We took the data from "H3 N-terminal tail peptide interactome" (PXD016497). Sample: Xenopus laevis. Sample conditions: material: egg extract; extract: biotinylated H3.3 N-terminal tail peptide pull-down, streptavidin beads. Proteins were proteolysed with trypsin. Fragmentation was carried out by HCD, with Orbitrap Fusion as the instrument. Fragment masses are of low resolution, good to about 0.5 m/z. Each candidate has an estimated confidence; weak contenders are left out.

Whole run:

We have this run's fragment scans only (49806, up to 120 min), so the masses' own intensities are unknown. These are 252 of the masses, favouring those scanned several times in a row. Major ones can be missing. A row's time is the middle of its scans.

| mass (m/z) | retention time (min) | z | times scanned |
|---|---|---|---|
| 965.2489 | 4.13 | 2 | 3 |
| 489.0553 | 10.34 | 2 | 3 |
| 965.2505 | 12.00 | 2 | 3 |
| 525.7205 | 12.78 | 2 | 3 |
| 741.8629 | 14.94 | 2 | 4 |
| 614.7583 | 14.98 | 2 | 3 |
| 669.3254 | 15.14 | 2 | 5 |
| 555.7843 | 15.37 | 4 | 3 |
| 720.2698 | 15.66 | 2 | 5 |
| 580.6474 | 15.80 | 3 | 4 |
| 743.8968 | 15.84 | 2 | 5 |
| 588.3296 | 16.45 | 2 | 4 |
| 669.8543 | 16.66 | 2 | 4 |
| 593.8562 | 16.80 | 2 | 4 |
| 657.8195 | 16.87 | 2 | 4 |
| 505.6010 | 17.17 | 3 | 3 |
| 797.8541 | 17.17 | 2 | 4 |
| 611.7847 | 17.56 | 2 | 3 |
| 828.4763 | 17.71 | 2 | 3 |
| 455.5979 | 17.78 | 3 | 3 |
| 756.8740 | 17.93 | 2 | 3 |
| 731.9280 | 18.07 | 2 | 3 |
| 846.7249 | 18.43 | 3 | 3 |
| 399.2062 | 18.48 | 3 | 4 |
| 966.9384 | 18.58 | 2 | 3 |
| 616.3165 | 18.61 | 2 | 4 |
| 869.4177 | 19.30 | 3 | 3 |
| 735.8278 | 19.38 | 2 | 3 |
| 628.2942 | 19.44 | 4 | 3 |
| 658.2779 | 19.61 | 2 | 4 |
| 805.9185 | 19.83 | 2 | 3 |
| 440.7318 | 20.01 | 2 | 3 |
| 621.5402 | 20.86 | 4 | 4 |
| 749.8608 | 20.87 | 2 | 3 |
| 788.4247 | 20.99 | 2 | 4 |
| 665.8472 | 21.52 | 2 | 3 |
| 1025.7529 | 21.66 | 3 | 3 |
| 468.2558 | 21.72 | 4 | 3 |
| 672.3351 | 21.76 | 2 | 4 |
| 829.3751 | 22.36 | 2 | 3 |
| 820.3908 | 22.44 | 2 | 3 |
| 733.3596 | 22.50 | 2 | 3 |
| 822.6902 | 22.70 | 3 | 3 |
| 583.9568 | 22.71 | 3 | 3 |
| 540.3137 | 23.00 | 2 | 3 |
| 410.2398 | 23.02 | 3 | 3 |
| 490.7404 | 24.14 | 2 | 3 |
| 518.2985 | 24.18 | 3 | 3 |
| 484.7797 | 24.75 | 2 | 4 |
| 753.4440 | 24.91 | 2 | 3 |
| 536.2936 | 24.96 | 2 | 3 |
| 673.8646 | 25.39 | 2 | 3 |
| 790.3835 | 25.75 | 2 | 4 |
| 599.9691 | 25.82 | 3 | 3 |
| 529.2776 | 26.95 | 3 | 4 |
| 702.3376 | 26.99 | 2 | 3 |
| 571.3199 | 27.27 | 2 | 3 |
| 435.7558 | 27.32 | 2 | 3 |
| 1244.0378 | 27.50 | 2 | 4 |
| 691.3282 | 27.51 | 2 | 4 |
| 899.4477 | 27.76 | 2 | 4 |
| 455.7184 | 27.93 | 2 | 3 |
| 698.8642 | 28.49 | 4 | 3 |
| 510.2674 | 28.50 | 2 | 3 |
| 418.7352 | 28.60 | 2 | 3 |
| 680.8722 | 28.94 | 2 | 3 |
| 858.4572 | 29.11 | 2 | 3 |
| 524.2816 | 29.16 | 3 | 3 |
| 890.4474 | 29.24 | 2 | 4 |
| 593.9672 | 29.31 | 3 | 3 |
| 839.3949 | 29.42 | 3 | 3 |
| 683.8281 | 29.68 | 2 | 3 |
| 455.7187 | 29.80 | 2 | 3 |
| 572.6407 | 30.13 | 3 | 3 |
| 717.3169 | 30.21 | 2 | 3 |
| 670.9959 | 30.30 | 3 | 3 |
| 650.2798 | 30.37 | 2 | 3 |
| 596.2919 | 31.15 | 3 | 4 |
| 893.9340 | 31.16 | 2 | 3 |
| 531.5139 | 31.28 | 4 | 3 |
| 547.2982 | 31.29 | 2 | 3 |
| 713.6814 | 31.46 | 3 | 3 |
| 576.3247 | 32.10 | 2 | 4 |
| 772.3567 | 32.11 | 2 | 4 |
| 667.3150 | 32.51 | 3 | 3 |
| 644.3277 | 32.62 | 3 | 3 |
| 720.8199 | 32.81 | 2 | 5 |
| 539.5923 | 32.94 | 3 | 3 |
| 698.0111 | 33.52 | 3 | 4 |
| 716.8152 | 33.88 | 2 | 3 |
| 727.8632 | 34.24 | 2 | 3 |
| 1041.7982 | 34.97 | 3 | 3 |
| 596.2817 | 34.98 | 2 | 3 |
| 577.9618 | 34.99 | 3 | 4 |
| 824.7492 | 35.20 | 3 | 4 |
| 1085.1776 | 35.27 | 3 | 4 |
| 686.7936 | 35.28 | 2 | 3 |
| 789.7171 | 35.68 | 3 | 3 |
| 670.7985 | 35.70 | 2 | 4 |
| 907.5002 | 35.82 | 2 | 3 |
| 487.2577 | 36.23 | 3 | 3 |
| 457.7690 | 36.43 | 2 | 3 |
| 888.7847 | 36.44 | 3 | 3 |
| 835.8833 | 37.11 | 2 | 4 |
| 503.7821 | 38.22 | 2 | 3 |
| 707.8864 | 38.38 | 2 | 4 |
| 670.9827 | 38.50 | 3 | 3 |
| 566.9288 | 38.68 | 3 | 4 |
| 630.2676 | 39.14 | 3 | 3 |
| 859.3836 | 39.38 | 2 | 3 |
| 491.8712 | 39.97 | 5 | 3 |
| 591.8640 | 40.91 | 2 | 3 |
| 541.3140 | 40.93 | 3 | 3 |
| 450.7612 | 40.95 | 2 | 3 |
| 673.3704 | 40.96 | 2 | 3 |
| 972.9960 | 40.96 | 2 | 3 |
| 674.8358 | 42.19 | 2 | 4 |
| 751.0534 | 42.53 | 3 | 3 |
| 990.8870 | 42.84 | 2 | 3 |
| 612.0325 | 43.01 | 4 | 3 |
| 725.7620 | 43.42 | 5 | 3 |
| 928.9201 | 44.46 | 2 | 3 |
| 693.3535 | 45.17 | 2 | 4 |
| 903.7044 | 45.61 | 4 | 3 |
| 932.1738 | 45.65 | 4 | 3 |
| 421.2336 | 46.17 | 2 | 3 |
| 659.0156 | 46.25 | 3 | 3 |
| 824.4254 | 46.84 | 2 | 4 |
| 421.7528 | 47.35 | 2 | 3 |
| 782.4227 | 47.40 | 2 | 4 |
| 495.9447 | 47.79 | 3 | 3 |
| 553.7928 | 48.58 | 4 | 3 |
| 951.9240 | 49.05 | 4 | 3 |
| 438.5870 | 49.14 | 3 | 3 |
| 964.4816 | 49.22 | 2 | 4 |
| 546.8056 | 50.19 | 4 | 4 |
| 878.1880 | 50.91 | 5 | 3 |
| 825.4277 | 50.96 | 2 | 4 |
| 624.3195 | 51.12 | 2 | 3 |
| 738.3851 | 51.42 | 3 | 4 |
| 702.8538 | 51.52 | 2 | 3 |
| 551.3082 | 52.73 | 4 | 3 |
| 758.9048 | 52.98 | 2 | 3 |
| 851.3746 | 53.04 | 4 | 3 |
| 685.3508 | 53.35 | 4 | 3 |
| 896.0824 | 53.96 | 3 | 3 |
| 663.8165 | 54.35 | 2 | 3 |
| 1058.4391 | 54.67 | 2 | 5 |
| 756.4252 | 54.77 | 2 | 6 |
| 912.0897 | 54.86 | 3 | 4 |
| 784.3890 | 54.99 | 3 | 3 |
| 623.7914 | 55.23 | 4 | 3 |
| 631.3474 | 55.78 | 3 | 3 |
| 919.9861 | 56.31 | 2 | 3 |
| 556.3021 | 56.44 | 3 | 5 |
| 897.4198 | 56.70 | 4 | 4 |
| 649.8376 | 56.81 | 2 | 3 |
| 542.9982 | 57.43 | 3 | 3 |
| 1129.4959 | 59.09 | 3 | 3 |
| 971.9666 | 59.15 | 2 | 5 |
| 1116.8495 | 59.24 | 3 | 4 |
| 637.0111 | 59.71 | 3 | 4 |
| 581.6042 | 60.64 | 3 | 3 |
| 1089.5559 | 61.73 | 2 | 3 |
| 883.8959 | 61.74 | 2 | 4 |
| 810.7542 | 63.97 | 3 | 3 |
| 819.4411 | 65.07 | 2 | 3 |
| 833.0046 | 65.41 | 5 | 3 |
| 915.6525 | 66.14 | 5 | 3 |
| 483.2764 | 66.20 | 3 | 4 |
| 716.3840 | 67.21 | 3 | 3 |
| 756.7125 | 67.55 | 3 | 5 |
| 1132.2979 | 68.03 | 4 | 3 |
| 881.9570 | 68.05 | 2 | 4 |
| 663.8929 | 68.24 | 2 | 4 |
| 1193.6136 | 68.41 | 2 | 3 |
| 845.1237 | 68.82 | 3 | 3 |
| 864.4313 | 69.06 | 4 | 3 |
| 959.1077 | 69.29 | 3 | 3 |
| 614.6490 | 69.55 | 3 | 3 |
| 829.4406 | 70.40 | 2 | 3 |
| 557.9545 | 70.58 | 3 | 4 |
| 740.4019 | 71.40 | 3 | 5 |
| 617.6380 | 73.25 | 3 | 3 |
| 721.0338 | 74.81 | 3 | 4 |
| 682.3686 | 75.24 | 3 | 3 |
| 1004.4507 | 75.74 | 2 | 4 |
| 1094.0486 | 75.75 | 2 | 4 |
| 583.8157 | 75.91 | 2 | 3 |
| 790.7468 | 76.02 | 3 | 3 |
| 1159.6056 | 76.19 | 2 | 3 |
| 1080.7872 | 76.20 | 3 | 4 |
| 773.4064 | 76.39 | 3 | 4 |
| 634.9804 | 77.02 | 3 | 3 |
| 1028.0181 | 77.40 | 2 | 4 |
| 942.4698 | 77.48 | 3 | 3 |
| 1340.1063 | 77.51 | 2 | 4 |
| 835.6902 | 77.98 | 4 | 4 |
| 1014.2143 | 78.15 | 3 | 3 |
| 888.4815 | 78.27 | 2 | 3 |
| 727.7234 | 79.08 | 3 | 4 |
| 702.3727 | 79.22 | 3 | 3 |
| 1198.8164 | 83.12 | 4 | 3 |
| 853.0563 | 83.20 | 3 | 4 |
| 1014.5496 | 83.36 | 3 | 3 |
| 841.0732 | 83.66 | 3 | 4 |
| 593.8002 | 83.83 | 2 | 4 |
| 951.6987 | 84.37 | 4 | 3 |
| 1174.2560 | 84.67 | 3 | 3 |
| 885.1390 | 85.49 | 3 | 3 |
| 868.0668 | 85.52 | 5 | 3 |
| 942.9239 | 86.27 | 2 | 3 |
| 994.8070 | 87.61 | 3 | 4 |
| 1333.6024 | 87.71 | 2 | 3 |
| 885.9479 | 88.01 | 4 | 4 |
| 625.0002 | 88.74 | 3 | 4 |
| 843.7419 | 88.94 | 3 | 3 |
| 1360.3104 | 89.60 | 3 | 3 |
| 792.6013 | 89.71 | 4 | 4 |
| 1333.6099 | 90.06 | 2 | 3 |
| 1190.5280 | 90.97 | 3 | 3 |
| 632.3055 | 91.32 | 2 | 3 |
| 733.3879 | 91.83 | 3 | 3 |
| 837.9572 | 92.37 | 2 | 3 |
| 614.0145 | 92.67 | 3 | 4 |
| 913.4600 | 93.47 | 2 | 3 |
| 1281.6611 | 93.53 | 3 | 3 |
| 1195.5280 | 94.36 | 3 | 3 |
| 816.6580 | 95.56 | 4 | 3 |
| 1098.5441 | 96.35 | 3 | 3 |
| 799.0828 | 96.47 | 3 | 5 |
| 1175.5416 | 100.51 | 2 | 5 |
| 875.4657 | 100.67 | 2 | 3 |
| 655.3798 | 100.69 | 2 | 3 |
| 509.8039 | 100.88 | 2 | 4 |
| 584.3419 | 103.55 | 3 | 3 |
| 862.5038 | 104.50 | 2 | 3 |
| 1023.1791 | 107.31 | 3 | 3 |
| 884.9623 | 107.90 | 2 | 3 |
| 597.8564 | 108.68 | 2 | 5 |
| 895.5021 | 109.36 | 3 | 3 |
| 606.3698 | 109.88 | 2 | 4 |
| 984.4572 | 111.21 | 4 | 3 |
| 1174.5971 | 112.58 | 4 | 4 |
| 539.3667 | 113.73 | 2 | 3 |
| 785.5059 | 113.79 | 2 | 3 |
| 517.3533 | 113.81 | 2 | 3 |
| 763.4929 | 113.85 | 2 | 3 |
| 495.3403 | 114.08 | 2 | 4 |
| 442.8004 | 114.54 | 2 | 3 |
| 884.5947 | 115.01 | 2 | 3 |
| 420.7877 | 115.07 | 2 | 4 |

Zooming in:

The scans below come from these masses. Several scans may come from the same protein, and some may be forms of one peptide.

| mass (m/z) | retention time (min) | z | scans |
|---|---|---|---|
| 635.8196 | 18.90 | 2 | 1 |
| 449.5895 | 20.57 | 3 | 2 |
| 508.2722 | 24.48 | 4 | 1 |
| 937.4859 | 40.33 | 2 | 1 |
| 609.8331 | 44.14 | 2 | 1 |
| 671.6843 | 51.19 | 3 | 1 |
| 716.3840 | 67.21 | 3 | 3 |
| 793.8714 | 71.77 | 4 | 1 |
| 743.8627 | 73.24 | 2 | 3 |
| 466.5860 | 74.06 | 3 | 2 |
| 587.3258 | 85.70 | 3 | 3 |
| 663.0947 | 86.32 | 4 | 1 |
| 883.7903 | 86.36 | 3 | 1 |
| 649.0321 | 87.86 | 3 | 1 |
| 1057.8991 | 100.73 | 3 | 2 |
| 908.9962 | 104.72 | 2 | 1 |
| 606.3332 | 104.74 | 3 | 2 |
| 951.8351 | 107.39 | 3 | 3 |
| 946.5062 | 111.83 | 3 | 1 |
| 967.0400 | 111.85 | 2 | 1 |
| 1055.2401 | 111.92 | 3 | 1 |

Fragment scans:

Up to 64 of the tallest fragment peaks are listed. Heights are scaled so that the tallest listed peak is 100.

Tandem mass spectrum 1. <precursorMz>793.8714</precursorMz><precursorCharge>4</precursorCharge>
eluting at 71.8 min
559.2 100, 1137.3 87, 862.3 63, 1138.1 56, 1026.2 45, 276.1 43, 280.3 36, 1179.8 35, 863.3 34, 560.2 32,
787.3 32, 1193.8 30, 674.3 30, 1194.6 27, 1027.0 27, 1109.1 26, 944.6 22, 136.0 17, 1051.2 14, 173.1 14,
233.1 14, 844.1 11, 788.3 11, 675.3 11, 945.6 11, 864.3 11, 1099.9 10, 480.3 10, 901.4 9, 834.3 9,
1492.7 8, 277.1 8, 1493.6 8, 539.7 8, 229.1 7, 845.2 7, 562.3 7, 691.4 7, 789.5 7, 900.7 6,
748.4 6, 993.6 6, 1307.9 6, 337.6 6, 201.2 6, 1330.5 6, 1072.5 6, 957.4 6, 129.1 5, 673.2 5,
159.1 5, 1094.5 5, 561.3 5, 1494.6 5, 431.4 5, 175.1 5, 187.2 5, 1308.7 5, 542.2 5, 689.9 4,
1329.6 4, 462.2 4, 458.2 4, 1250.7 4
Sequences that fit: {"RFEEEGNPYYSSARLWDDGIIDPADTR": "secure, 99%"}
Protein: Methylcrotonoyl-CoA carboxylase beta chain, mitochondrial (mccc2.S, A2VD97)
Interpreted peaks:
* 175.1 = y1
* 276.1 = y2
* 462.2 = y4
* 559.2 = y5
* 280.3 = y5 2+
* 674.3 = y6
* 787.3 = y7
* 957.4 = y9
* 1072.5 = y10
* 901.4 = y16 2+
* 944.6 = y17 2+
* 1026.2 = y18 2+
* 562.3 = b4
* 691.4 = b5
* 748.4 = b6
* 862.3 = b7
* 480.3 = b8 2+
* 844.1 = b14 2+
* 993.6 = b16 2+
* 1051.2 = b17 2+
* 1137.3 = b19 2+
* 1193.8 = b20 2+
* 673.2 = b5-H2O
* 129.1 = a1
* 1094.5 = a9
* 1099.9 = b18-NH3 2+ or b18-H2O 2+
* 136.0 = immonium Y
* 159.1 = immonium W
* 560.2 = y5 iso1
* 675.3 = y6 iso1
* 788.3 = y7 iso1
* 863.3 = b7 iso1

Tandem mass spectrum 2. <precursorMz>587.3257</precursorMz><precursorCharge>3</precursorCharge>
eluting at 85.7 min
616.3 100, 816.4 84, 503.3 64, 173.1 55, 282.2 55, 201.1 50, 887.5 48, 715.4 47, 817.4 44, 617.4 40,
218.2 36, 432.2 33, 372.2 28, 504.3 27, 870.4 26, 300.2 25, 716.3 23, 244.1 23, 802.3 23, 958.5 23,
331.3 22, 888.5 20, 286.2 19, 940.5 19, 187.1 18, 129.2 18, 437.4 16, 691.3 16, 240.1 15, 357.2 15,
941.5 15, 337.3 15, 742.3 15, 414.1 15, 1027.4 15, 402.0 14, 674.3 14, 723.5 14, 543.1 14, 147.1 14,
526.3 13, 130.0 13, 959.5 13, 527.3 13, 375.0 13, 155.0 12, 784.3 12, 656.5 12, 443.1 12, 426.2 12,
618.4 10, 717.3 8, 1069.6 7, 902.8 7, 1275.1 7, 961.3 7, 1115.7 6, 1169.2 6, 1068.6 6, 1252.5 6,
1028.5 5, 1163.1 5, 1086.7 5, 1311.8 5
Sequences that fit: {"ISVMGGEQAATVLATIAK": "secure, 99%"}
Protein: Methylcrotonoyl-CoA carboxylase beta chain, mitochondrial (mccc2.S, A2VD97)
Interpreted peaks:
* 147.1 = y1
* 218.2 = y2
* 331.3 = y3
* 432.2 = y4
* 503.3 = y5
* 616.3 = y6
* 715.4 = y7
* 816.4 = y8
* 887.5 = y9
* 958.5 = y10
* 1086.7 = y11
* 201.1 = b2
* 300.2 = b3
* 674.3 = b7
* 802.3 = b8
* 437.4 = b9 2+
* 940.5 = y10-H2O
* 1068.6 = y11-H2O
* 1069.6 = y11-NH3
* 282.2 = b3-H2O
* 784.3 = b8-H2O
* 173.1 = a2
* 504.3 = y5 iso1
* 617.4 = y6 iso1
* 716.3 = y7 iso1
* 817.4 = y8 iso1
* 888.5 = y9 iso1
* 959.5 = y10 iso1

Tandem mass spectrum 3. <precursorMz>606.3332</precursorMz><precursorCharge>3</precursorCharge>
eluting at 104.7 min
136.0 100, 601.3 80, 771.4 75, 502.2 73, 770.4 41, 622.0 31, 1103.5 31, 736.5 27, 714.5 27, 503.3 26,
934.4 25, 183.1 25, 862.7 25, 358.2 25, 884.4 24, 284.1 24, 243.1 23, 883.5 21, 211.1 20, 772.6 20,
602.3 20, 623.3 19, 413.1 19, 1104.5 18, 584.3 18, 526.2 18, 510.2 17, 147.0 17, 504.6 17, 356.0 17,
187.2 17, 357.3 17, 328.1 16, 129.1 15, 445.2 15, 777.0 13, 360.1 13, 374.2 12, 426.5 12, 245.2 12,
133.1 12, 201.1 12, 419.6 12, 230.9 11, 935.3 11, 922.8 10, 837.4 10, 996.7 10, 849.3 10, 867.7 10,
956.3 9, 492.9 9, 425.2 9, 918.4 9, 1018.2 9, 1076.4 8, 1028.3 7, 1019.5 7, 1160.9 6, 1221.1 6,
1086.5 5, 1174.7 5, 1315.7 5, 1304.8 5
Sequences that fit: {"PLFPADELYGIVGANLK": "secure, 99%"}
Protein: Methylcrotonoyl-CoA carboxylase beta chain, mitochondrial (mccc2.S, A2VD97)
Interpreted peaks:
* 147.0 = y1
* 374.2 = y3
* 445.2 = y4
* 502.2 = y5
* 601.3 = y6
* 714.5 = y7
* 771.4 = y8
* 934.4 = y9
* 211.1 = b2
* 358.2 = b3
* 526.2 = b5
* 883.5 = b8
* 1103.5 = b10
* 1315.7 = b12
* 129.1 = y1-H2O
* 584.3 = y6-NH3
* 1028.3 = b9-H2O
* 183.1 = a2
* 770.4 = b7 or b15-H2O 2+
* 136.0 = immonium Y
* 503.3 = y5 iso1
* 602.3 = y6 iso1
* 772.6 = y8 iso1
* 935.3 = y9 iso1
* 1104.5 = b10 iso1

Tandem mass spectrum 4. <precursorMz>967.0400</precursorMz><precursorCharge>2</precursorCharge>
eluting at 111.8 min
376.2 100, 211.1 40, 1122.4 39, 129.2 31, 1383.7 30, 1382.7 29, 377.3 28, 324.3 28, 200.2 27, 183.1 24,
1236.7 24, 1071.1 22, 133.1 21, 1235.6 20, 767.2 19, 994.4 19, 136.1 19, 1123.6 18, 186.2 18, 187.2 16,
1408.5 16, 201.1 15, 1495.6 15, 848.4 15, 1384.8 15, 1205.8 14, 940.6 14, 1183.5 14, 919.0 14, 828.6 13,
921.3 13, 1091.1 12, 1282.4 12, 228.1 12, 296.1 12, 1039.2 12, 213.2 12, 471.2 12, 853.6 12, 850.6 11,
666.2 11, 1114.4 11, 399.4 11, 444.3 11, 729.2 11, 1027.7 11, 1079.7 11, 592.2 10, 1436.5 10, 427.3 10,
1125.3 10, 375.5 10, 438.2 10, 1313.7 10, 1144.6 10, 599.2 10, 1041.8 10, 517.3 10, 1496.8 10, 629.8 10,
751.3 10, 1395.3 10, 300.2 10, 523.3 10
Sequences that fit: {"NIPLIFLQNITGFMVGR": "secure, 99%"}
Protein: Methylcrotonoyl-CoA carboxylase beta chain, mitochondrial (mccc2.S, A2VD97)
Interpreted peaks:
* 666.2 = y6
* 767.2 = y7
* 994.4 = y9
* 1122.4 = y10
* 1235.6 = y11
* 1382.7 = y12
* 1495.6 = y13
* 853.6 = y15 2+
* 228.1 = b2
* 438.2 = b4
* 592.2 = y5-NH3
* 211.1 = b2-NH3
* 921.3 = b8-H2O
* 200.2 = a2
* 523.3 = a5
* 1123.6 = y10 iso1
* 1383.7 = y12 iso1
* 1496.8 = y13 iso1

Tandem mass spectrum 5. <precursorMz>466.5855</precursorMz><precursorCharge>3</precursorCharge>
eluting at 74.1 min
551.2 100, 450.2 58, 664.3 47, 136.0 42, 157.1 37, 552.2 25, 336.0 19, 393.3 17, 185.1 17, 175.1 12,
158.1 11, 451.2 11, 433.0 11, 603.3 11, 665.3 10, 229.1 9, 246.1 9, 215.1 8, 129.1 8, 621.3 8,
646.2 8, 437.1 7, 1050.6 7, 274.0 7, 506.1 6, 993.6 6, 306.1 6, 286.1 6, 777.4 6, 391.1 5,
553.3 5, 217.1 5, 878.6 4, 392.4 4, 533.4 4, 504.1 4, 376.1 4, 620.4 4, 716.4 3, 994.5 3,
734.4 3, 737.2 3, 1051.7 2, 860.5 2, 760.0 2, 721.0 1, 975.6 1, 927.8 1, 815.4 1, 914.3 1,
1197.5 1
Sequences that fit: {"ALYGDTLITGFAR": "secure, 99%"}
Protein: Methylcrotonoyl-CoA carboxylase beta chain, mitochondrial (mccc2.S, A2VD97)
Interpreted peaks:
* 175.1 = y1
* 246.1 = y2
* 393.3 = y3
* 450.2 = y4
* 551.2 = y5
* 777.4 = y7
* 878.6 = y8
* 993.6 = y9
* 1050.6 = y10
* 185.1 = b2
* 621.3 = b6
* 734.4 = b7
* 229.1 = y2-NH3
* 533.4 = y5-H2O
* 716.4 = b7-H2O
* 157.1 = a2 or y1-H2O
* 603.3 = b6-H2O or b12-H2O 2+
* 664.3 = y6 or y12 2+
* 136.0 = immonium Y
* 451.2 = y4 iso1
* 552.2 = y5 iso1
* 994.5 = y9 iso1
* 1051.7 = y10 iso1

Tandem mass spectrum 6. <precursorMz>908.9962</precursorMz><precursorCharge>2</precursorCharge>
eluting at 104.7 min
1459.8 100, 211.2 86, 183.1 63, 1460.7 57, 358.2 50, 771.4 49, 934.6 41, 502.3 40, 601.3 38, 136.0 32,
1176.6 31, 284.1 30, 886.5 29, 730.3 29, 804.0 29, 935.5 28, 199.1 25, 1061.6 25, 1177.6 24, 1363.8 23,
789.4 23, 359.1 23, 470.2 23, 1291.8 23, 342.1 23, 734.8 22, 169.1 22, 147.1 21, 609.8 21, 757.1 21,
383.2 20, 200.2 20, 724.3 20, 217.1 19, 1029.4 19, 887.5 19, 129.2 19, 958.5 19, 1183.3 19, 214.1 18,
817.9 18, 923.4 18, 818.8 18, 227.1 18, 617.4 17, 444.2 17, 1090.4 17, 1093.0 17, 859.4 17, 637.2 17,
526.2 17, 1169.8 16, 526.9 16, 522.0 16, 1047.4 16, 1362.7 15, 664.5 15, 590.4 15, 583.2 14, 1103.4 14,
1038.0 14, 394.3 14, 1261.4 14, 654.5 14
The same neutral mass as scan 3, in a different charge state and at about the same time. Recurring here: scan 3's b2, b3, b5, y1, y5, y6, y8 and y9.
Sequences that fit: {"PLFPADELYGIVGANLK": "secure, 99%"}
Protein: Methylcrotonoyl-CoA carboxylase beta chain, mitochondrial (mccc2.S, A2VD97)
Interpreted peaks:
* 147.1 = y1
* 502.3 = y5
* 601.3 = y6
* 771.4 = y8
* 934.6 = y9
* 1176.6 = y11
* 1291.8 = y12
* 1362.7 = y13
* 1459.8 = y14
* 804.0 = y15 2+
* 211.2 = b2
* 358.2 = b3
* 526.2 = b5
* 129.2 = y1-H2O
* 183.1 = a2
* 136.0 = immonium Y
* 935.5 = y9 iso1
* 1177.6 = y11 iso1
* 1460.7 = y14 iso1

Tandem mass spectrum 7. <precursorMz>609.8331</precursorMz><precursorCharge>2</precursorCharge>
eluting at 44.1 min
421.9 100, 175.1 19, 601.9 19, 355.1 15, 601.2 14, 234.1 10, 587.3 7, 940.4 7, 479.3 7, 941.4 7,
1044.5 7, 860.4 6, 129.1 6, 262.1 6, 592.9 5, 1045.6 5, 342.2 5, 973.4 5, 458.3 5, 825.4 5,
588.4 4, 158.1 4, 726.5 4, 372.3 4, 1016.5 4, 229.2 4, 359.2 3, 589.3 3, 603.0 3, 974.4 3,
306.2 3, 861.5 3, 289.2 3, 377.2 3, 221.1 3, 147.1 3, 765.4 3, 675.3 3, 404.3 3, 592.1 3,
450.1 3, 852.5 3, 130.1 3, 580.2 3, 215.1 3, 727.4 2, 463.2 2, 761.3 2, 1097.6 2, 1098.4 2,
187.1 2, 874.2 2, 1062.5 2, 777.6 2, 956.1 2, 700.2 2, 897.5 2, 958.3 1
Sequences that fit: {"NFDVREVIAR": "secure, 99%"}
Protein: Methylcrotonoyl-CoA carboxylase beta chain, mitochondrial (mccc2.S, A2VD97)
Interpreted peaks:
* 175.1 = y1
* 458.3 = y4
* 587.3 = y5
* 421.9 = y7 2+
* 479.3 = y8 2+
* 262.1 = b2
* 377.2 = b3
* 761.3 = b6
* 860.4 = b7
* 973.4 = b8
* 1044.5 = b9
* 158.1 = y1-NH3
* 229.2 = y2-NH3
* 342.2 = y3-NH3
* 726.5 = y6-NH3
* 825.4 = y7-NH3
* 940.4 = y8-NH3
* 234.1 = a2
* 1016.5 = a9
* 727.4 = y6-NH3 iso1
* 861.5 = b7 iso1
* 974.4 = b8 iso1
* 1045.6 = b9 iso1

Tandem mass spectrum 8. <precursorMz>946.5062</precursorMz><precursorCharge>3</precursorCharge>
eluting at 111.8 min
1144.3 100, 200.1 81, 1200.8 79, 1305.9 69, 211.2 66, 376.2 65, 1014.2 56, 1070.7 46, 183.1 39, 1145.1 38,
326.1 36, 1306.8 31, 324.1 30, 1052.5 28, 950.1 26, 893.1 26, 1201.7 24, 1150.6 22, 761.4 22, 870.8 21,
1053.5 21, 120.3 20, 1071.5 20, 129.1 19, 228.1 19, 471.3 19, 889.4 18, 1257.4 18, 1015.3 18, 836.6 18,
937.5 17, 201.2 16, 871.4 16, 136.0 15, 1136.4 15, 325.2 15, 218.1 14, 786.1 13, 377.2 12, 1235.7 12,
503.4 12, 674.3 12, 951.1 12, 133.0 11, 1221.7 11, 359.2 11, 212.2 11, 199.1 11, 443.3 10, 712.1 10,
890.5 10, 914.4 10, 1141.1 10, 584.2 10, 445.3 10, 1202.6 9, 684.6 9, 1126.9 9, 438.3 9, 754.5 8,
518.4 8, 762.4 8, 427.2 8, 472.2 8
Compared with scan 4, this peptide measures about 904.43 Da heavier. Recurring here: scan 4's b2 and b4. Shifted by that mass, divided by the ion's charge: that scan's y15 2+ to 1305.9 (y24 2+ here).
Sequences that fit: {"NIPLIFLQNITGFMVGRDYEAGGIAK": "secure, 99%"}
Protein: Methylcrotonoyl-CoA carboxylase beta chain, mitochondrial (mccc2.S, A2VD97)
Interpreted peaks:
* 218.1 = y2
* 445.3 = y5
* 1136.4 = y11
* 1235.7 = y12
* 786.1 = y15 2+
* 836.6 = y16 2+
* 893.1 = y17 2+
* 950.1 = y18 2+
* 1014.2 = y19 2+
* 1070.7 = y20 2+
* 1144.3 = y21 2+
* 1200.8 = y22 2+
* 1257.4 = y23 2+
* 1305.9 = y24 2+
* 228.1 = b2
* 438.3 = b4
* 129.1 = y1-H2O
* 427.2 = y5-H2O
* 211.2 = b2-NH3
* 200.1 = a2 or y2-H2O
* 120.3 = immonium F
* 136.0 = immonium Y

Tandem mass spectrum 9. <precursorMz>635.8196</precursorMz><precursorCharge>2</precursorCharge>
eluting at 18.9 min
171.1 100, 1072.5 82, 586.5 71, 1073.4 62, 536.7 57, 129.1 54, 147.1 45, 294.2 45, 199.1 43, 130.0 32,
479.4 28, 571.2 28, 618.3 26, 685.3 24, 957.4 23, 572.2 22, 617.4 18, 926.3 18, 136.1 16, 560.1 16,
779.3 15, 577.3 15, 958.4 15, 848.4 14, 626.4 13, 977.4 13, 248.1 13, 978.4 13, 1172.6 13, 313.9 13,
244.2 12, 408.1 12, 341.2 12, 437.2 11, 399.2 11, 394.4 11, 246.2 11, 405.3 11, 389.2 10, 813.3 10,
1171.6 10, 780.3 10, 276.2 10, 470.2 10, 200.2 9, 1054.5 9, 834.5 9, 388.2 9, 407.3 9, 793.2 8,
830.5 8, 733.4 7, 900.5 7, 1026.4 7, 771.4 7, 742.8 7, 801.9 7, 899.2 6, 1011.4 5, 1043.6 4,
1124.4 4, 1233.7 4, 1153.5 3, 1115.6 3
Sequences that fit: {"VVDGSKFDEFK": "secure, 99%"}
Protein: Methylcrotonoyl-CoA carboxylase beta chain, mitochondrial (mccc2.S, A2VD97)
Interpreted peaks:
* 147.1 = y1
* 294.2 = y2
* 685.3 = y5
* 813.3 = y6
* 407.3 = y6 2+
* 900.5 = y7
* 957.4 = y8
* 479.4 = y8 2+
* 1072.5 = y9
* 536.7 = y9 2+
* 1171.6 = y10
* 586.5 = y10 2+
* 199.1 = b2
* 733.4 = b7
* 848.4 = b8
* 977.4 = b9
* 1124.4 = b10
* 129.1 = y1-H2O
* 276.2 = y2-H2O
* 405.3 = y3-H2O
* 1054.5 = y9-H2O
* 1153.5 = y10-H2O
* 830.5 = b8-H2O
* 171.1 = a2
* 958.4 = y8 iso1
* 1073.4 = y9 iso1

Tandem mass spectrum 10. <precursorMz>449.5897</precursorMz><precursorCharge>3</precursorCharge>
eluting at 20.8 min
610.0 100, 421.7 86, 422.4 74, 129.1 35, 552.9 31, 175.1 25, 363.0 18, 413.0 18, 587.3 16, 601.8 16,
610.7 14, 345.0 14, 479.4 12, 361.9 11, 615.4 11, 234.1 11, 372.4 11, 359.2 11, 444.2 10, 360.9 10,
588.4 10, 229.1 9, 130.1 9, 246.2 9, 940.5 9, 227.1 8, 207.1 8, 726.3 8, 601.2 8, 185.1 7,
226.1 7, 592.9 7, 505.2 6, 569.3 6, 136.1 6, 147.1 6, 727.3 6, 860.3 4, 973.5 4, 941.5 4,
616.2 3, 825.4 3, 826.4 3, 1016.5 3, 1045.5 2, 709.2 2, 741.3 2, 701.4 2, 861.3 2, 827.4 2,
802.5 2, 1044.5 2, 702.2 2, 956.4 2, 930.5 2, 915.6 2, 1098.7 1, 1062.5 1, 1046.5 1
Against scan 7, this peptide measures about 128.10 Da heavier. Shared peaks include scan 7's y1, y5, y7 2+ and y8 2+. Shifted by that mass: that scan's b3 to 505.2 (b4 here).
Sequences that fit: {"KNFDVREVIAR": "secure, 99%"}
Protein: Methylcrotonoyl-CoA carboxylase beta chain, mitochondrial (mccc2.S, A2VD97)
Interpreted peaks:
* 175.1 = y1
* 246.2 = y2
* 359.2 = y3
* 587.3 = y5
* 421.7 = y7 2+
* 479.4 = y8 2+
* 552.9 = y9 2+
* 610.0 = y10 2+
* 505.2 = b4
* 229.1 = y2-NH3
* 569.3 = y5-H2O
* 726.3 = y6-NH3
* 825.4 = y7-NH3
* 413.0 = y7-H2O 2+
* 940.5 = y8-NH3
* 226.1 = b2-NH3
* 941.5 = y8-NH3 iso1

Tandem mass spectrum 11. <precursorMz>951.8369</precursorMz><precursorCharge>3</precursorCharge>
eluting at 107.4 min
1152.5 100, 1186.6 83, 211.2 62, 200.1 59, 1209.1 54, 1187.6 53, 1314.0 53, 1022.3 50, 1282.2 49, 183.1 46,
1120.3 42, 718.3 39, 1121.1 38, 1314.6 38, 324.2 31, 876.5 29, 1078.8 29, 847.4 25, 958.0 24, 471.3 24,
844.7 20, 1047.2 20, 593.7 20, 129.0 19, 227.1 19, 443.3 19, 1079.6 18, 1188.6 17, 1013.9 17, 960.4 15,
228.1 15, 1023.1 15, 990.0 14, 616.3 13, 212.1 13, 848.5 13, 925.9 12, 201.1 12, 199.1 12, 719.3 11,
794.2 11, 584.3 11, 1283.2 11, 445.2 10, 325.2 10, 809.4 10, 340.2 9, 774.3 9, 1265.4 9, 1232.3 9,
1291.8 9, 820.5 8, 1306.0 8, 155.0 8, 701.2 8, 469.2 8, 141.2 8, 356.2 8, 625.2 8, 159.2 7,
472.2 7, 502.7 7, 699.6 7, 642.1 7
Against scan 8, this peptide measures about 15.99 Da heavier. The peaks in common include that scan's y5. Shifted by that mass, divided by the ion's charge: scan 8's y15 2+ to 794.2, y16 2+ to 844.7, y18 2+ to 958.0, y19 2+ to 1022.3, y20 2+ to 1078.8.
Sequences that fit: {"NIPLIFLQNITGFM[Oxidation]VGRDYEAGGIAK": "probable, 90%"}
Protein: Methylcrotonoyl-CoA carboxylase beta chain, mitochondrial (mccc2.S, A2VD97)
Interpreted peaks:
* 445.2 = y5
* 1079.6 = y10
* 794.2 = y15 2+
* 844.7 = y16 2+
* 958.0 = y18 2+
* 1022.3 = y19 2+
* 1078.8 = y20 2+
* 1152.5 = y21 2+
* 1209.1 = y22 2+
* 1265.4 = y23 2+
* 1314.0 = y24 2+
* 876.5 = y24 3+
* 211.2 = b2-NH3
* 200.1 = a2 or y2-H2O

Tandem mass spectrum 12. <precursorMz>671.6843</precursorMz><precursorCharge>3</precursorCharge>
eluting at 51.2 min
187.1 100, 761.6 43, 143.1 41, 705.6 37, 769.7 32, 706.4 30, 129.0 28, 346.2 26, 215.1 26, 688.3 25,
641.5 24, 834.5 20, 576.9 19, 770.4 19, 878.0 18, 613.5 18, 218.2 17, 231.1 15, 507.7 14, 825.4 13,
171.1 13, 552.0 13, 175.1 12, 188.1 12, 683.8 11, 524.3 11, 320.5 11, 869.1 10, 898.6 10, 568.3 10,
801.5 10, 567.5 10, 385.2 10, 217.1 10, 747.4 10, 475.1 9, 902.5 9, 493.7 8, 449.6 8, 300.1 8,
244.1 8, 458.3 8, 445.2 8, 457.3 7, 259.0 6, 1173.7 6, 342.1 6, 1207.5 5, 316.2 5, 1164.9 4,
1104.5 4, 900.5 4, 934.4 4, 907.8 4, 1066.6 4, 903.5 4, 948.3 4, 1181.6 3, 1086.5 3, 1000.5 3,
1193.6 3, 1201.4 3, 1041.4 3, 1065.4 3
Sequences that fit: {"[Gln->pyro-Glu]-QFSEQEEAALKEPIVRR": "secure, 99%"}
Protein: Methylcrotonoyl-CoA carboxylase beta chain, mitochondrial (mccc2.S, A2VD97)
Interpreted peaks:
* 175.1 = y1
* 449.6 = y7 2+
* 576.9 = y10 2+
* 641.5 = y11 2+
* 705.6 = y12 2+
* 770.4 = y13 2+
* 834.5 = y14 2+
* 878.0 = y15 2+
* 259.0 = b2
* 346.2 = b3
* 475.1 = b4
* 869.1 = y15-H2O 2+
* 457.3 = b4-H2O
* 231.1 = a2
* 385.2 = y10 3+ or y6 2+

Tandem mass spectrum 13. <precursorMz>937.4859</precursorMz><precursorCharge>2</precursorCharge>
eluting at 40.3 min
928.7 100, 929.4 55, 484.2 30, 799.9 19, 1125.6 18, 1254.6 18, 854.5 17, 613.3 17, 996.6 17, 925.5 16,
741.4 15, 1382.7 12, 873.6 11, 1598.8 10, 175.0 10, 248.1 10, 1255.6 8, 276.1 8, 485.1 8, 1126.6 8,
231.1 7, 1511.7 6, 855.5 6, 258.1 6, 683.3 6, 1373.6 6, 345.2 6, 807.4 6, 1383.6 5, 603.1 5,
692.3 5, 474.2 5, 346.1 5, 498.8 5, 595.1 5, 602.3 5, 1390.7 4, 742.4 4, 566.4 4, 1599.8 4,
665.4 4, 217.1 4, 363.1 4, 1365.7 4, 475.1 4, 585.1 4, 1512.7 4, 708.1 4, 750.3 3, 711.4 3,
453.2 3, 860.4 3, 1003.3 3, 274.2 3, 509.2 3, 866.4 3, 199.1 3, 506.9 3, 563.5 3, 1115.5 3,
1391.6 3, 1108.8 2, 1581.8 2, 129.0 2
Sequences that fit: {"QFSEQEEAALKEPIVR": "secure, 99%"}
Protein: Methylcrotonoyl-CoA carboxylase beta chain, mitochondrial (mccc2.S, A2VD97)
Interpreted peaks:
* 175.0 = y1
* 274.2 = y2
* 484.2 = y4
* 613.3 = y5
* 741.4 = y6
* 854.5 = y7
* 925.5 = y8
* 996.6 = y9
* 498.8 = y9 2+
* 1125.6 = y10
* 1254.6 = y11
* 1382.7 = y12
* 1511.7 = y13
* 1598.8 = y14
* 799.9 = y14 2+
* 873.6 = y15 2+
* 276.1 = b2
* 363.1 = b3
* 1390.7 = b12
* 1365.7 = y12-NH3
* 1581.8 = y14-NH3
* 258.1 = b2-H2O
* 345.2 = b3-H2O
* 474.2 = b4-H2O
* 602.3 = b5-H2O
* 603.1 = b5-NH3
* 860.4 = b7-H2O
* 1003.3 = b9-NH3
* 1115.5 = b10-H2O
* 1373.6 = b12-NH3
* 248.1 = a2
* 928.7 = prec-H2O 2+
* 929.4 = prec-NH3 2+
* 485.1 = y4 iso1
* 742.4 = y6 iso1
* 855.5 = y7 iso1
* 1126.6 = y10 iso1
* 1255.6 = y11 iso1
* 1383.6 = y12 iso1
* 1391.6 = b12 iso1
* 1512.7 = y13 iso1
* 1599.8 = y14 iso1

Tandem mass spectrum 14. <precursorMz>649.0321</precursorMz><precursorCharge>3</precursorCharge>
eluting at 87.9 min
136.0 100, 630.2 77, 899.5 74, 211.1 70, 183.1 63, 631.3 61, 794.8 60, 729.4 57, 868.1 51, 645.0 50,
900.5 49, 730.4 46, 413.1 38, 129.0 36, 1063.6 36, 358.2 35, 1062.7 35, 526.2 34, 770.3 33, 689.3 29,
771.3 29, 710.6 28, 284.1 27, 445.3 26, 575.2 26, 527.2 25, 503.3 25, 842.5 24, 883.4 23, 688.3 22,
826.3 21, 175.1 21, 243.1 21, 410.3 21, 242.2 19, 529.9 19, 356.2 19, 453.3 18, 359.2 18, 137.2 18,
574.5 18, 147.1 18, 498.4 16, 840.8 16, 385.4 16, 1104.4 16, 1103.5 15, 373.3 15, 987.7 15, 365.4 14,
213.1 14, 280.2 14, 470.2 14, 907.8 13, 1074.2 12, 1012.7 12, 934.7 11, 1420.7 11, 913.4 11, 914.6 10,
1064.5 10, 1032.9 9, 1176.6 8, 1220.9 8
Relative to scan 6, the neutral mass is about 128.10 Da heavier. Recurring here: that scan's b2, b3, b5 and y1. Moved by the same mass, divided by the ion's charge: that scan's y5 to 630.2 (y6 here), y6 to 729.4 (y7 here), y8 to 899.5 (y9 here), y9 to 1062.7 (y10 here), y15 2+ to 868.1 (y16 2+ here).
Sequences that fit: {"PLFPADELYGIVGANLKK": "secure, 99%"}
Protein: Methylcrotonoyl-CoA carboxylase beta chain, mitochondrial (mccc2.S, A2VD97)
Interpreted peaks:
* 147.1 = y1
* 630.2 = y6
* 729.4 = y7
* 365.4 = y7 2+
* 842.5 = y8
* 899.5 = y9
* 1062.7 = y10
* 710.6 = y13 2+
* 794.8 = y15 2+
* 529.9 = y15 3+
* 868.1 = y16 2+
* 211.1 = b2
* 358.2 = b3
* 526.2 = b5
* 770.3 = b7
* 883.4 = b8
* 1103.5 = b10
* 129.0 = y1-H2O
* 183.1 = a2
* 136.0 = immonium Y
* 900.5 = y9 iso1

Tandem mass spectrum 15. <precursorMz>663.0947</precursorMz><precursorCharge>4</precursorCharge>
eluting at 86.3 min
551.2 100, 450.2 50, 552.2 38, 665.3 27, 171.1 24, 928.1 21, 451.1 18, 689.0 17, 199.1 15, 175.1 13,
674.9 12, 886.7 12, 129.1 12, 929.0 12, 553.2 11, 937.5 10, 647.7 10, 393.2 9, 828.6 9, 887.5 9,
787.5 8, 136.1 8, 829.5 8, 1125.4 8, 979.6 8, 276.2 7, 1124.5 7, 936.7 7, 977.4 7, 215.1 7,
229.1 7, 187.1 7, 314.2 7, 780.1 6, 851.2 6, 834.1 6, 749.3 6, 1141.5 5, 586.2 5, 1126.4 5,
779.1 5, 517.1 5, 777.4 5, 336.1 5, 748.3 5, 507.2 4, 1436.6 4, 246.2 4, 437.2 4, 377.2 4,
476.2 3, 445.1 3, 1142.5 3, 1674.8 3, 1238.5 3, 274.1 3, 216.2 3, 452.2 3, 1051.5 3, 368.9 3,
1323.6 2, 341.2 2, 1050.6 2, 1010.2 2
Against scan 5, the neutral mass is about 1251.62 Da heavier. Shared peaks include that scan's y1, y2, y3, y4, y5, y7 and y10. Shifted by that mass: that scan's b2 to 1436.6 (b13 here).
Sequences that fit: {"VVDGSKFDEFKALYGDTLITGFAR": "secure, 99%"}
Protein: Methylcrotonoyl-CoA carboxylase beta chain, mitochondrial (mccc2.S, A2VD97)
Interpreted peaks:
* 175.1 = y1
* 246.2 = y2
* 393.2 = y3
* 450.2 = y4
* 551.2 = y5
* 276.2 = y5 2+
* 777.4 = y7
* 1050.6 = y10
* 689.0 = y18 3+
* 199.1 = b2
* 314.2 = b3
* 586.2 = b6
* 977.4 = b9
* 1124.5 = b10
* 1323.6 = b12
* 1436.6 = b13
* 886.7 = b16 2+
* 229.1 = y2-NH3
* 928.1 = b17-H2O 2+
* 171.1 = a2
* 136.1 = immonium Y
* 451.1 = y4 iso1
* 552.2 = y5 iso1

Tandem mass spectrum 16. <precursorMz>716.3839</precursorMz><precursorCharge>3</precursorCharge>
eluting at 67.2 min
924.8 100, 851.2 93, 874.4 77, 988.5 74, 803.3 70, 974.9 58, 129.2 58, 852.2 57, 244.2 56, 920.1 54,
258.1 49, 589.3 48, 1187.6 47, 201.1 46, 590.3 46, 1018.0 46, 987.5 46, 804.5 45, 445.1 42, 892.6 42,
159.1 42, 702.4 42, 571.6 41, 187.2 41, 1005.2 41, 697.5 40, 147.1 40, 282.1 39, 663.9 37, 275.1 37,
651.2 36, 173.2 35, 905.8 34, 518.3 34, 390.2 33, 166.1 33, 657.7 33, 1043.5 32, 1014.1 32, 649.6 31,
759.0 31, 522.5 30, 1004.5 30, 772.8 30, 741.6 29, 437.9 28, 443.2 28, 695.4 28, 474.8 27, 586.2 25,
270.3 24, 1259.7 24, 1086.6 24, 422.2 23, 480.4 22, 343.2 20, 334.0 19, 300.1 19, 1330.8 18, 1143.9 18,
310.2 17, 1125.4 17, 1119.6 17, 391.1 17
Relative to scan 2, the neutral mass is about 387.17 Da heavier. Recurring here: scan 2's b2, b3 and y1.
Sequences that fit: {"ISVM[Oxidation]GGEQAATVLATIAKDQK": "secure, 99%"}
Protein: Methylcrotonoyl-CoA carboxylase beta chain, mitochondrial (mccc2.S, A2VD97)
Interpreted peaks:
* 147.1 = y1
* 275.1 = y2
* 390.2 = y3
* 518.3 = y4
* 589.3 = y5
* 702.4 = y6
* 803.3 = y7
* 874.4 = y8
* 437.9 = y8 2+
* 987.5 = y9
* 1086.6 = y10
* 1187.6 = y11
* 851.2 = y17 2+
* 924.8 = y18 2+
* 201.1 = b2
* 300.1 = b3
* 282.1 = b3-H2O
* 663.9 = b14-H2O 2+
* 173.2 = a2
* 804.5 = y7 iso1

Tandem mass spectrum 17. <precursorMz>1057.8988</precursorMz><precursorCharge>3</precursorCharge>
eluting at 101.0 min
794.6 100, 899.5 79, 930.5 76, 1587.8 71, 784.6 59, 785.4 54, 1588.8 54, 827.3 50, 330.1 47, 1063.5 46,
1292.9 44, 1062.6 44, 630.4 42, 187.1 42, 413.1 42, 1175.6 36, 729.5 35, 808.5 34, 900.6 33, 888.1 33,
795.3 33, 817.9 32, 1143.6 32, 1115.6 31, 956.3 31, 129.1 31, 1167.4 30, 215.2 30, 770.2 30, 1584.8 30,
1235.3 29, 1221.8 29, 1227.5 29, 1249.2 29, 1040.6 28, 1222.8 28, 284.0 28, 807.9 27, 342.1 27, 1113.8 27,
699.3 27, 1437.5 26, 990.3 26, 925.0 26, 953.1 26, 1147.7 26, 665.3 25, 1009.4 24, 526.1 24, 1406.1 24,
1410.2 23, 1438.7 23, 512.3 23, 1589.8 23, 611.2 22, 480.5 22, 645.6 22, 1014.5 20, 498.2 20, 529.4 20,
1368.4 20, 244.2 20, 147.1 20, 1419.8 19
Relative to scan 14, this peptide measures about 1226.60 Da heavier. Recurring here: scan 14's y1, y6, y7, y9, y10 and y15 2+. Shifted by that mass: that scan's b2 to 1437.5 (b13 here), b3 to 1584.8 (b14 here).
Sequences that fit: {"TLDVTVEKPEDPLFPADELYGIVGANLKK": "secure, 99%"}
Protein: Methylcrotonoyl-CoA carboxylase beta chain, mitochondrial (mccc2.S, A2VD97)
Interpreted peaks:
* 147.1 = y1
* 630.4 = y6
* 729.5 = y7
* 899.5 = y9
* 1062.6 = y10
* 1175.6 = y11
* 1419.8 = y13
* 1587.8 = y15
* 794.6 = y15 2+
* 925.0 = y17 2+
* 1143.6 = y21 2+
* 330.1 = b3
* 1227.5 = b11
* 1437.5 = b13
* 1584.8 = b14
* 1009.4 = b28 3+
* 129.1 = y1-H2O
* 512.3 = b5-H2O
* 187.1 = a2
* 215.2 = b2 or b4 2+
* 900.6 = y9 iso1
* 1438.7 = b13 iso1
* 1588.8 = y15 iso1

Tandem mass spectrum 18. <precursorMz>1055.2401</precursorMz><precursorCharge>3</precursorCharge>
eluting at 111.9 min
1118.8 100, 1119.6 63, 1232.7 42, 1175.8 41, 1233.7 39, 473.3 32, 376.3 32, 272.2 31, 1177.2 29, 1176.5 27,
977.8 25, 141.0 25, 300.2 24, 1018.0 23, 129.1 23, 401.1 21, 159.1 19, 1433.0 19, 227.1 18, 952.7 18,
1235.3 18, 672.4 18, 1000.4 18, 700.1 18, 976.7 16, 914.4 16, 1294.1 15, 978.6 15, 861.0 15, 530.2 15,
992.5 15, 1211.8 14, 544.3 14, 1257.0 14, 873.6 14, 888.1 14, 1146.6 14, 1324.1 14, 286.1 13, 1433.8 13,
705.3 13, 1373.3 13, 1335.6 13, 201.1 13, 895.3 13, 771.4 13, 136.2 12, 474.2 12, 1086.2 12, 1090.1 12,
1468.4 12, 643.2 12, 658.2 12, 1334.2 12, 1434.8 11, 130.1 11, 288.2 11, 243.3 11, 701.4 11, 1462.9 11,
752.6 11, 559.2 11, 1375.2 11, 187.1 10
Sequences that fit: {"LWDDGIIDPADTRLVLGLSLSAALNAPTQK": "probable, 90%"}
Protein: Methylcrotonoyl-CoA carboxylase beta chain, mitochondrial (mccc2.S, A2VD97)
Interpreted peaks:
* 376.3 = y3
* 473.3 = y4
* 544.3 = y5
* 658.2 = y6
* 771.4 = y7
* 1000.4 = y10
* 1118.8 = y22 2+
* 1175.8 = y23 2+
* 1232.7 = y24 2+
* 1375.2 = y27 2+
* 1433.0 = y28 2+
* 300.2 = b2
* 530.2 = b4
* 129.1 = y1-H2O
* 272.2 = a2
* 559.2 = a5
* 672.4 = a6
* 159.1 = immonium W
* 474.2 = y4 iso1

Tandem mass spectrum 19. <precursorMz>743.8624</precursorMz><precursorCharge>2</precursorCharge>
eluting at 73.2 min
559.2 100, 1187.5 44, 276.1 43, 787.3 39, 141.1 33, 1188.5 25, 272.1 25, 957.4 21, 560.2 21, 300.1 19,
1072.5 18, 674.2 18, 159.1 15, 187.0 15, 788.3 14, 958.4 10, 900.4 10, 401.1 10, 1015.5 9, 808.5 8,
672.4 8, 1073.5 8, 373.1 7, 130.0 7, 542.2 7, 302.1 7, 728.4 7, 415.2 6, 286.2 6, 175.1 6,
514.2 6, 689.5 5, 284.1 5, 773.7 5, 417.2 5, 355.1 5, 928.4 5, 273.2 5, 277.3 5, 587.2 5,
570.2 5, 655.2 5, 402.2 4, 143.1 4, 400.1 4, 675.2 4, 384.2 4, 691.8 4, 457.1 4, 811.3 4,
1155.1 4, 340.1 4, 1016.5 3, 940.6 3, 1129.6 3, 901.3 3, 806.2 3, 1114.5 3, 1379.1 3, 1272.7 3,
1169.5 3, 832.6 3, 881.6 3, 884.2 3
Compared with scan 1, the neutral mass is about 1685.75 Da lighter. The peaks in common include scan 1's y1, y2, y5, y6, y7, y9 and y10.
Sequences that fit: {"LWDDGIIDPADTR": "secure, 99%"}
Protein: Methylcrotonoyl-CoA carboxylase beta chain, mitochondrial (mccc2.S, A2VD97)
Interpreted peaks:
* 175.1 = y1
* 276.1 = y2
* 559.2 = y5
* 674.2 = y6
* 787.3 = y7
* 900.4 = y8
* 957.4 = y9
* 1072.5 = y10
* 1187.5 = y11
* 300.1 = b2
* 415.2 = b3
* 587.2 = b5
* 928.4 = b8
* 373.1 = y3-H2O
* 542.2 = y5-NH3
* 1169.5 = y11-H2O
* 570.2 = b5-NH3
* 272.1 = a2
* 672.4 = a6
* 159.1 = immonium W
* 560.2 = y5 iso1
* 675.2 = y6 iso1
* 788.3 = y7 iso1
* 901.3 = y8 iso1
* 958.4 = y9 iso1
* 1073.5 = y10 iso1
* 1188.5 = y11 iso1

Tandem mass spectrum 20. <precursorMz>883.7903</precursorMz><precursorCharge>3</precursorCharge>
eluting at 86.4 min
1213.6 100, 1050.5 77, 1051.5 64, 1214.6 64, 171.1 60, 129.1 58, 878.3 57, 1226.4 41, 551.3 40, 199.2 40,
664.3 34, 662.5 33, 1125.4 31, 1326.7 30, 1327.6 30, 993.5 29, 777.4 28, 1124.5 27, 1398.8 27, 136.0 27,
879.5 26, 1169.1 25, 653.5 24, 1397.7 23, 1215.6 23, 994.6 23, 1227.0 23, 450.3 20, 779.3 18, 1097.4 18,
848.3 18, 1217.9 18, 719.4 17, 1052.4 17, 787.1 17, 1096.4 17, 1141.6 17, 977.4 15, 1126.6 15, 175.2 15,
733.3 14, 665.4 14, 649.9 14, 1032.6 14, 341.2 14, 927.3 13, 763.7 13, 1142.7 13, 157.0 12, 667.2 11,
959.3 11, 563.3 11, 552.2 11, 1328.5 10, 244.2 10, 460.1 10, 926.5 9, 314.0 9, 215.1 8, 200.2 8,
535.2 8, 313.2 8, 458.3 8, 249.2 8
The same neutral mass as scan 15, at another charge and at about the same time. Recurring here: scan 15's b3, b9, b10, y1, y4, y5, y7 and y10.
Sequences that fit: {"VVDGSKFDEFKALYGDTLITGFAR": "secure, 99%"}
Protein: Methylcrotonoyl-CoA carboxylase beta chain, mitochondrial (mccc2.S, A2VD97)
Interpreted peaks:
* 175.2 = y1
* 450.3 = y4
* 551.3 = y5
* 664.3 = y6
* 777.4 = y7
* 993.5 = y9
* 1050.5 = y10
* 1213.6 = y11
* 1326.7 = y12
* 1397.7 = y13
* 763.7 = y14 2+
* 1169.1 = y21 2+
* 1226.4 = y22 2+
* 199.2 = b2
* 314.0 = b3
* 458.3 = b5
* 733.3 = b7
* 848.3 = b8
* 977.4 = b9
* 1124.5 = b10
* 662.5 = b12 2+
* 157.0 = y1-H2O
* 653.5 = b12-H2O 2+
* 171.1 = a2
* 1032.6 = y18 2+ or y10-H2O
* 1096.4 = y19 2+ or a10
* 136.0 = immonium Y
* 552.2 = y5 iso1
* 665.4 = y6 iso1
* 994.6 = y9 iso1
* 1051.5 = y10 iso1
* 1214.6 = y11 iso1
* 1327.6 = y12 iso1

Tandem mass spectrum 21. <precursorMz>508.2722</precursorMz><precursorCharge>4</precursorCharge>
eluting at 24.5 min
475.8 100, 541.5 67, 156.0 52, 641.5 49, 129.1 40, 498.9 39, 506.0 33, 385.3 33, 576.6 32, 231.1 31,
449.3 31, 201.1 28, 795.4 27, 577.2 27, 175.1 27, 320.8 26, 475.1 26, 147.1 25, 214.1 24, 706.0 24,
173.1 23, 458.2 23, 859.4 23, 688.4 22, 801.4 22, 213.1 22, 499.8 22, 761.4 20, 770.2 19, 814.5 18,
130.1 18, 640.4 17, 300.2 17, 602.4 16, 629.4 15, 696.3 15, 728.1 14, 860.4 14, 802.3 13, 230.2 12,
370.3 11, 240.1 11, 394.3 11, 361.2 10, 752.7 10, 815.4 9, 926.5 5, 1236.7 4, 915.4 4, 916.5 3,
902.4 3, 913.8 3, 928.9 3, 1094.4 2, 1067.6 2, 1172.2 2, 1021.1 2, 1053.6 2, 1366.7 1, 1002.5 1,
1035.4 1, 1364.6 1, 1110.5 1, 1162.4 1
Against scan 12, this peptide measures about 17.03 Da heavier. The peaks in common include that scan's y1, y7 2+, y10 2+, y11 2+, y12 2+ and y13 2+.
Sequences that fit: {"QFSEQEEAALKEPIVRR": "secure, 99%"}
Protein: Methylcrotonoyl-CoA carboxylase beta chain, mitochondrial (mccc2.S, A2VD97)
Interpreted peaks:
* 175.1 = y1
* 640.4 = y5
* 320.8 = y5 2+
* 449.3 = y7 2+
* 506.0 = y8 2+
* 541.5 = y9 2+
* 576.6 = y10 2+
* 641.5 = y11 2+
* 706.0 = y12 2+
* 770.2 = y13 2+
* 696.3 = b12 2+
* 928.9 = b16 2+
* 602.4 = b5-H2O
* 385.3 = y10 3+ or y6 2+
* 475.1 = b4-NH3 or b8 2+

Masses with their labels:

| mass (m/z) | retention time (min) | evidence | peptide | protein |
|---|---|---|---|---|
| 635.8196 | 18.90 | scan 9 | VVDGSKFDEFK | mccc2.S |
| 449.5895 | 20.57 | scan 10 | KNFDVREVIAR | mccc2.S |
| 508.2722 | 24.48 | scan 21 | QFSEQEEAALKEPIVRR | mccc2.S |
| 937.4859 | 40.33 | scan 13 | QFSEQEEAALKEPIVR | mccc2.S |
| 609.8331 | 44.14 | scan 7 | NFDVREVIAR | mccc2.S |
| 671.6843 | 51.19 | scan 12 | [Gln->pyro-Glu]-QFSEQEEAALKEPIVRR | mccc2.S |
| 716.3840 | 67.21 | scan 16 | ISVM[Oxidation]GGEQAATVLATIAKDQK | mccc2.S |
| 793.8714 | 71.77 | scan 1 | RFEEEGNPYYSSARLWDDGIIDPADTR | mccc2.S |
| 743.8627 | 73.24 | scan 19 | LWDDGIIDPADTR | mccc2.S |
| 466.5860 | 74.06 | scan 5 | ALYGDTLITGFAR | mccc2.S |
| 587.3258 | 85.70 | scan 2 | ISVMGGEQAATVLATIAK | mccc2.S |
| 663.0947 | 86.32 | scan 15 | VVDGSKFDEFKALYGDTLITGFAR | mccc2.S |
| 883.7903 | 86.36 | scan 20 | VVDGSKFDEFKALYGDTLITGFAR | mccc2.S |
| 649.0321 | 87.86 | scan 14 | PLFPADELYGIVGANLKK | mccc2.S |
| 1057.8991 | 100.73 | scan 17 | TLDVTVEKPEDPLFPADELYGIVGANLKK | mccc2.S |
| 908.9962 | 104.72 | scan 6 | PLFPADELYGIVGANLK | mccc2.S |
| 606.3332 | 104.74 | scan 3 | PLFPADELYGIVGANLK | mccc2.S |
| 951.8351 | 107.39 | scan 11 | NIPLIFLQNITGFM[Oxidation]VGRDYEAGGIAK | mccc2.S |
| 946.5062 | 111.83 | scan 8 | NIPLIFLQNITGFMVGRDYEAGGIAK | mccc2.S |
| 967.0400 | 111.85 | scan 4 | NIPLIFLQNITGFMVGR | mccc2.S |
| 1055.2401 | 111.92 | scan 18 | LWDDGIIDPADTRLVLGLSLSAALNAPTQK | mccc2.S |

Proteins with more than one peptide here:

- Scans 1, 2, 3, 4, 5, 6, 7, 8, 9, 10, 11, 12, 13, 14, 15, 16, 17, 18, 19, 20 and 21: 17 peptides of Methylcrotonoyl-CoA carboxylase beta chain, mitochondrial (mccc2.S, A2VD97). These scans cover residues 298-360, 394-419, 469-489 and 495-554 of its 562 residues.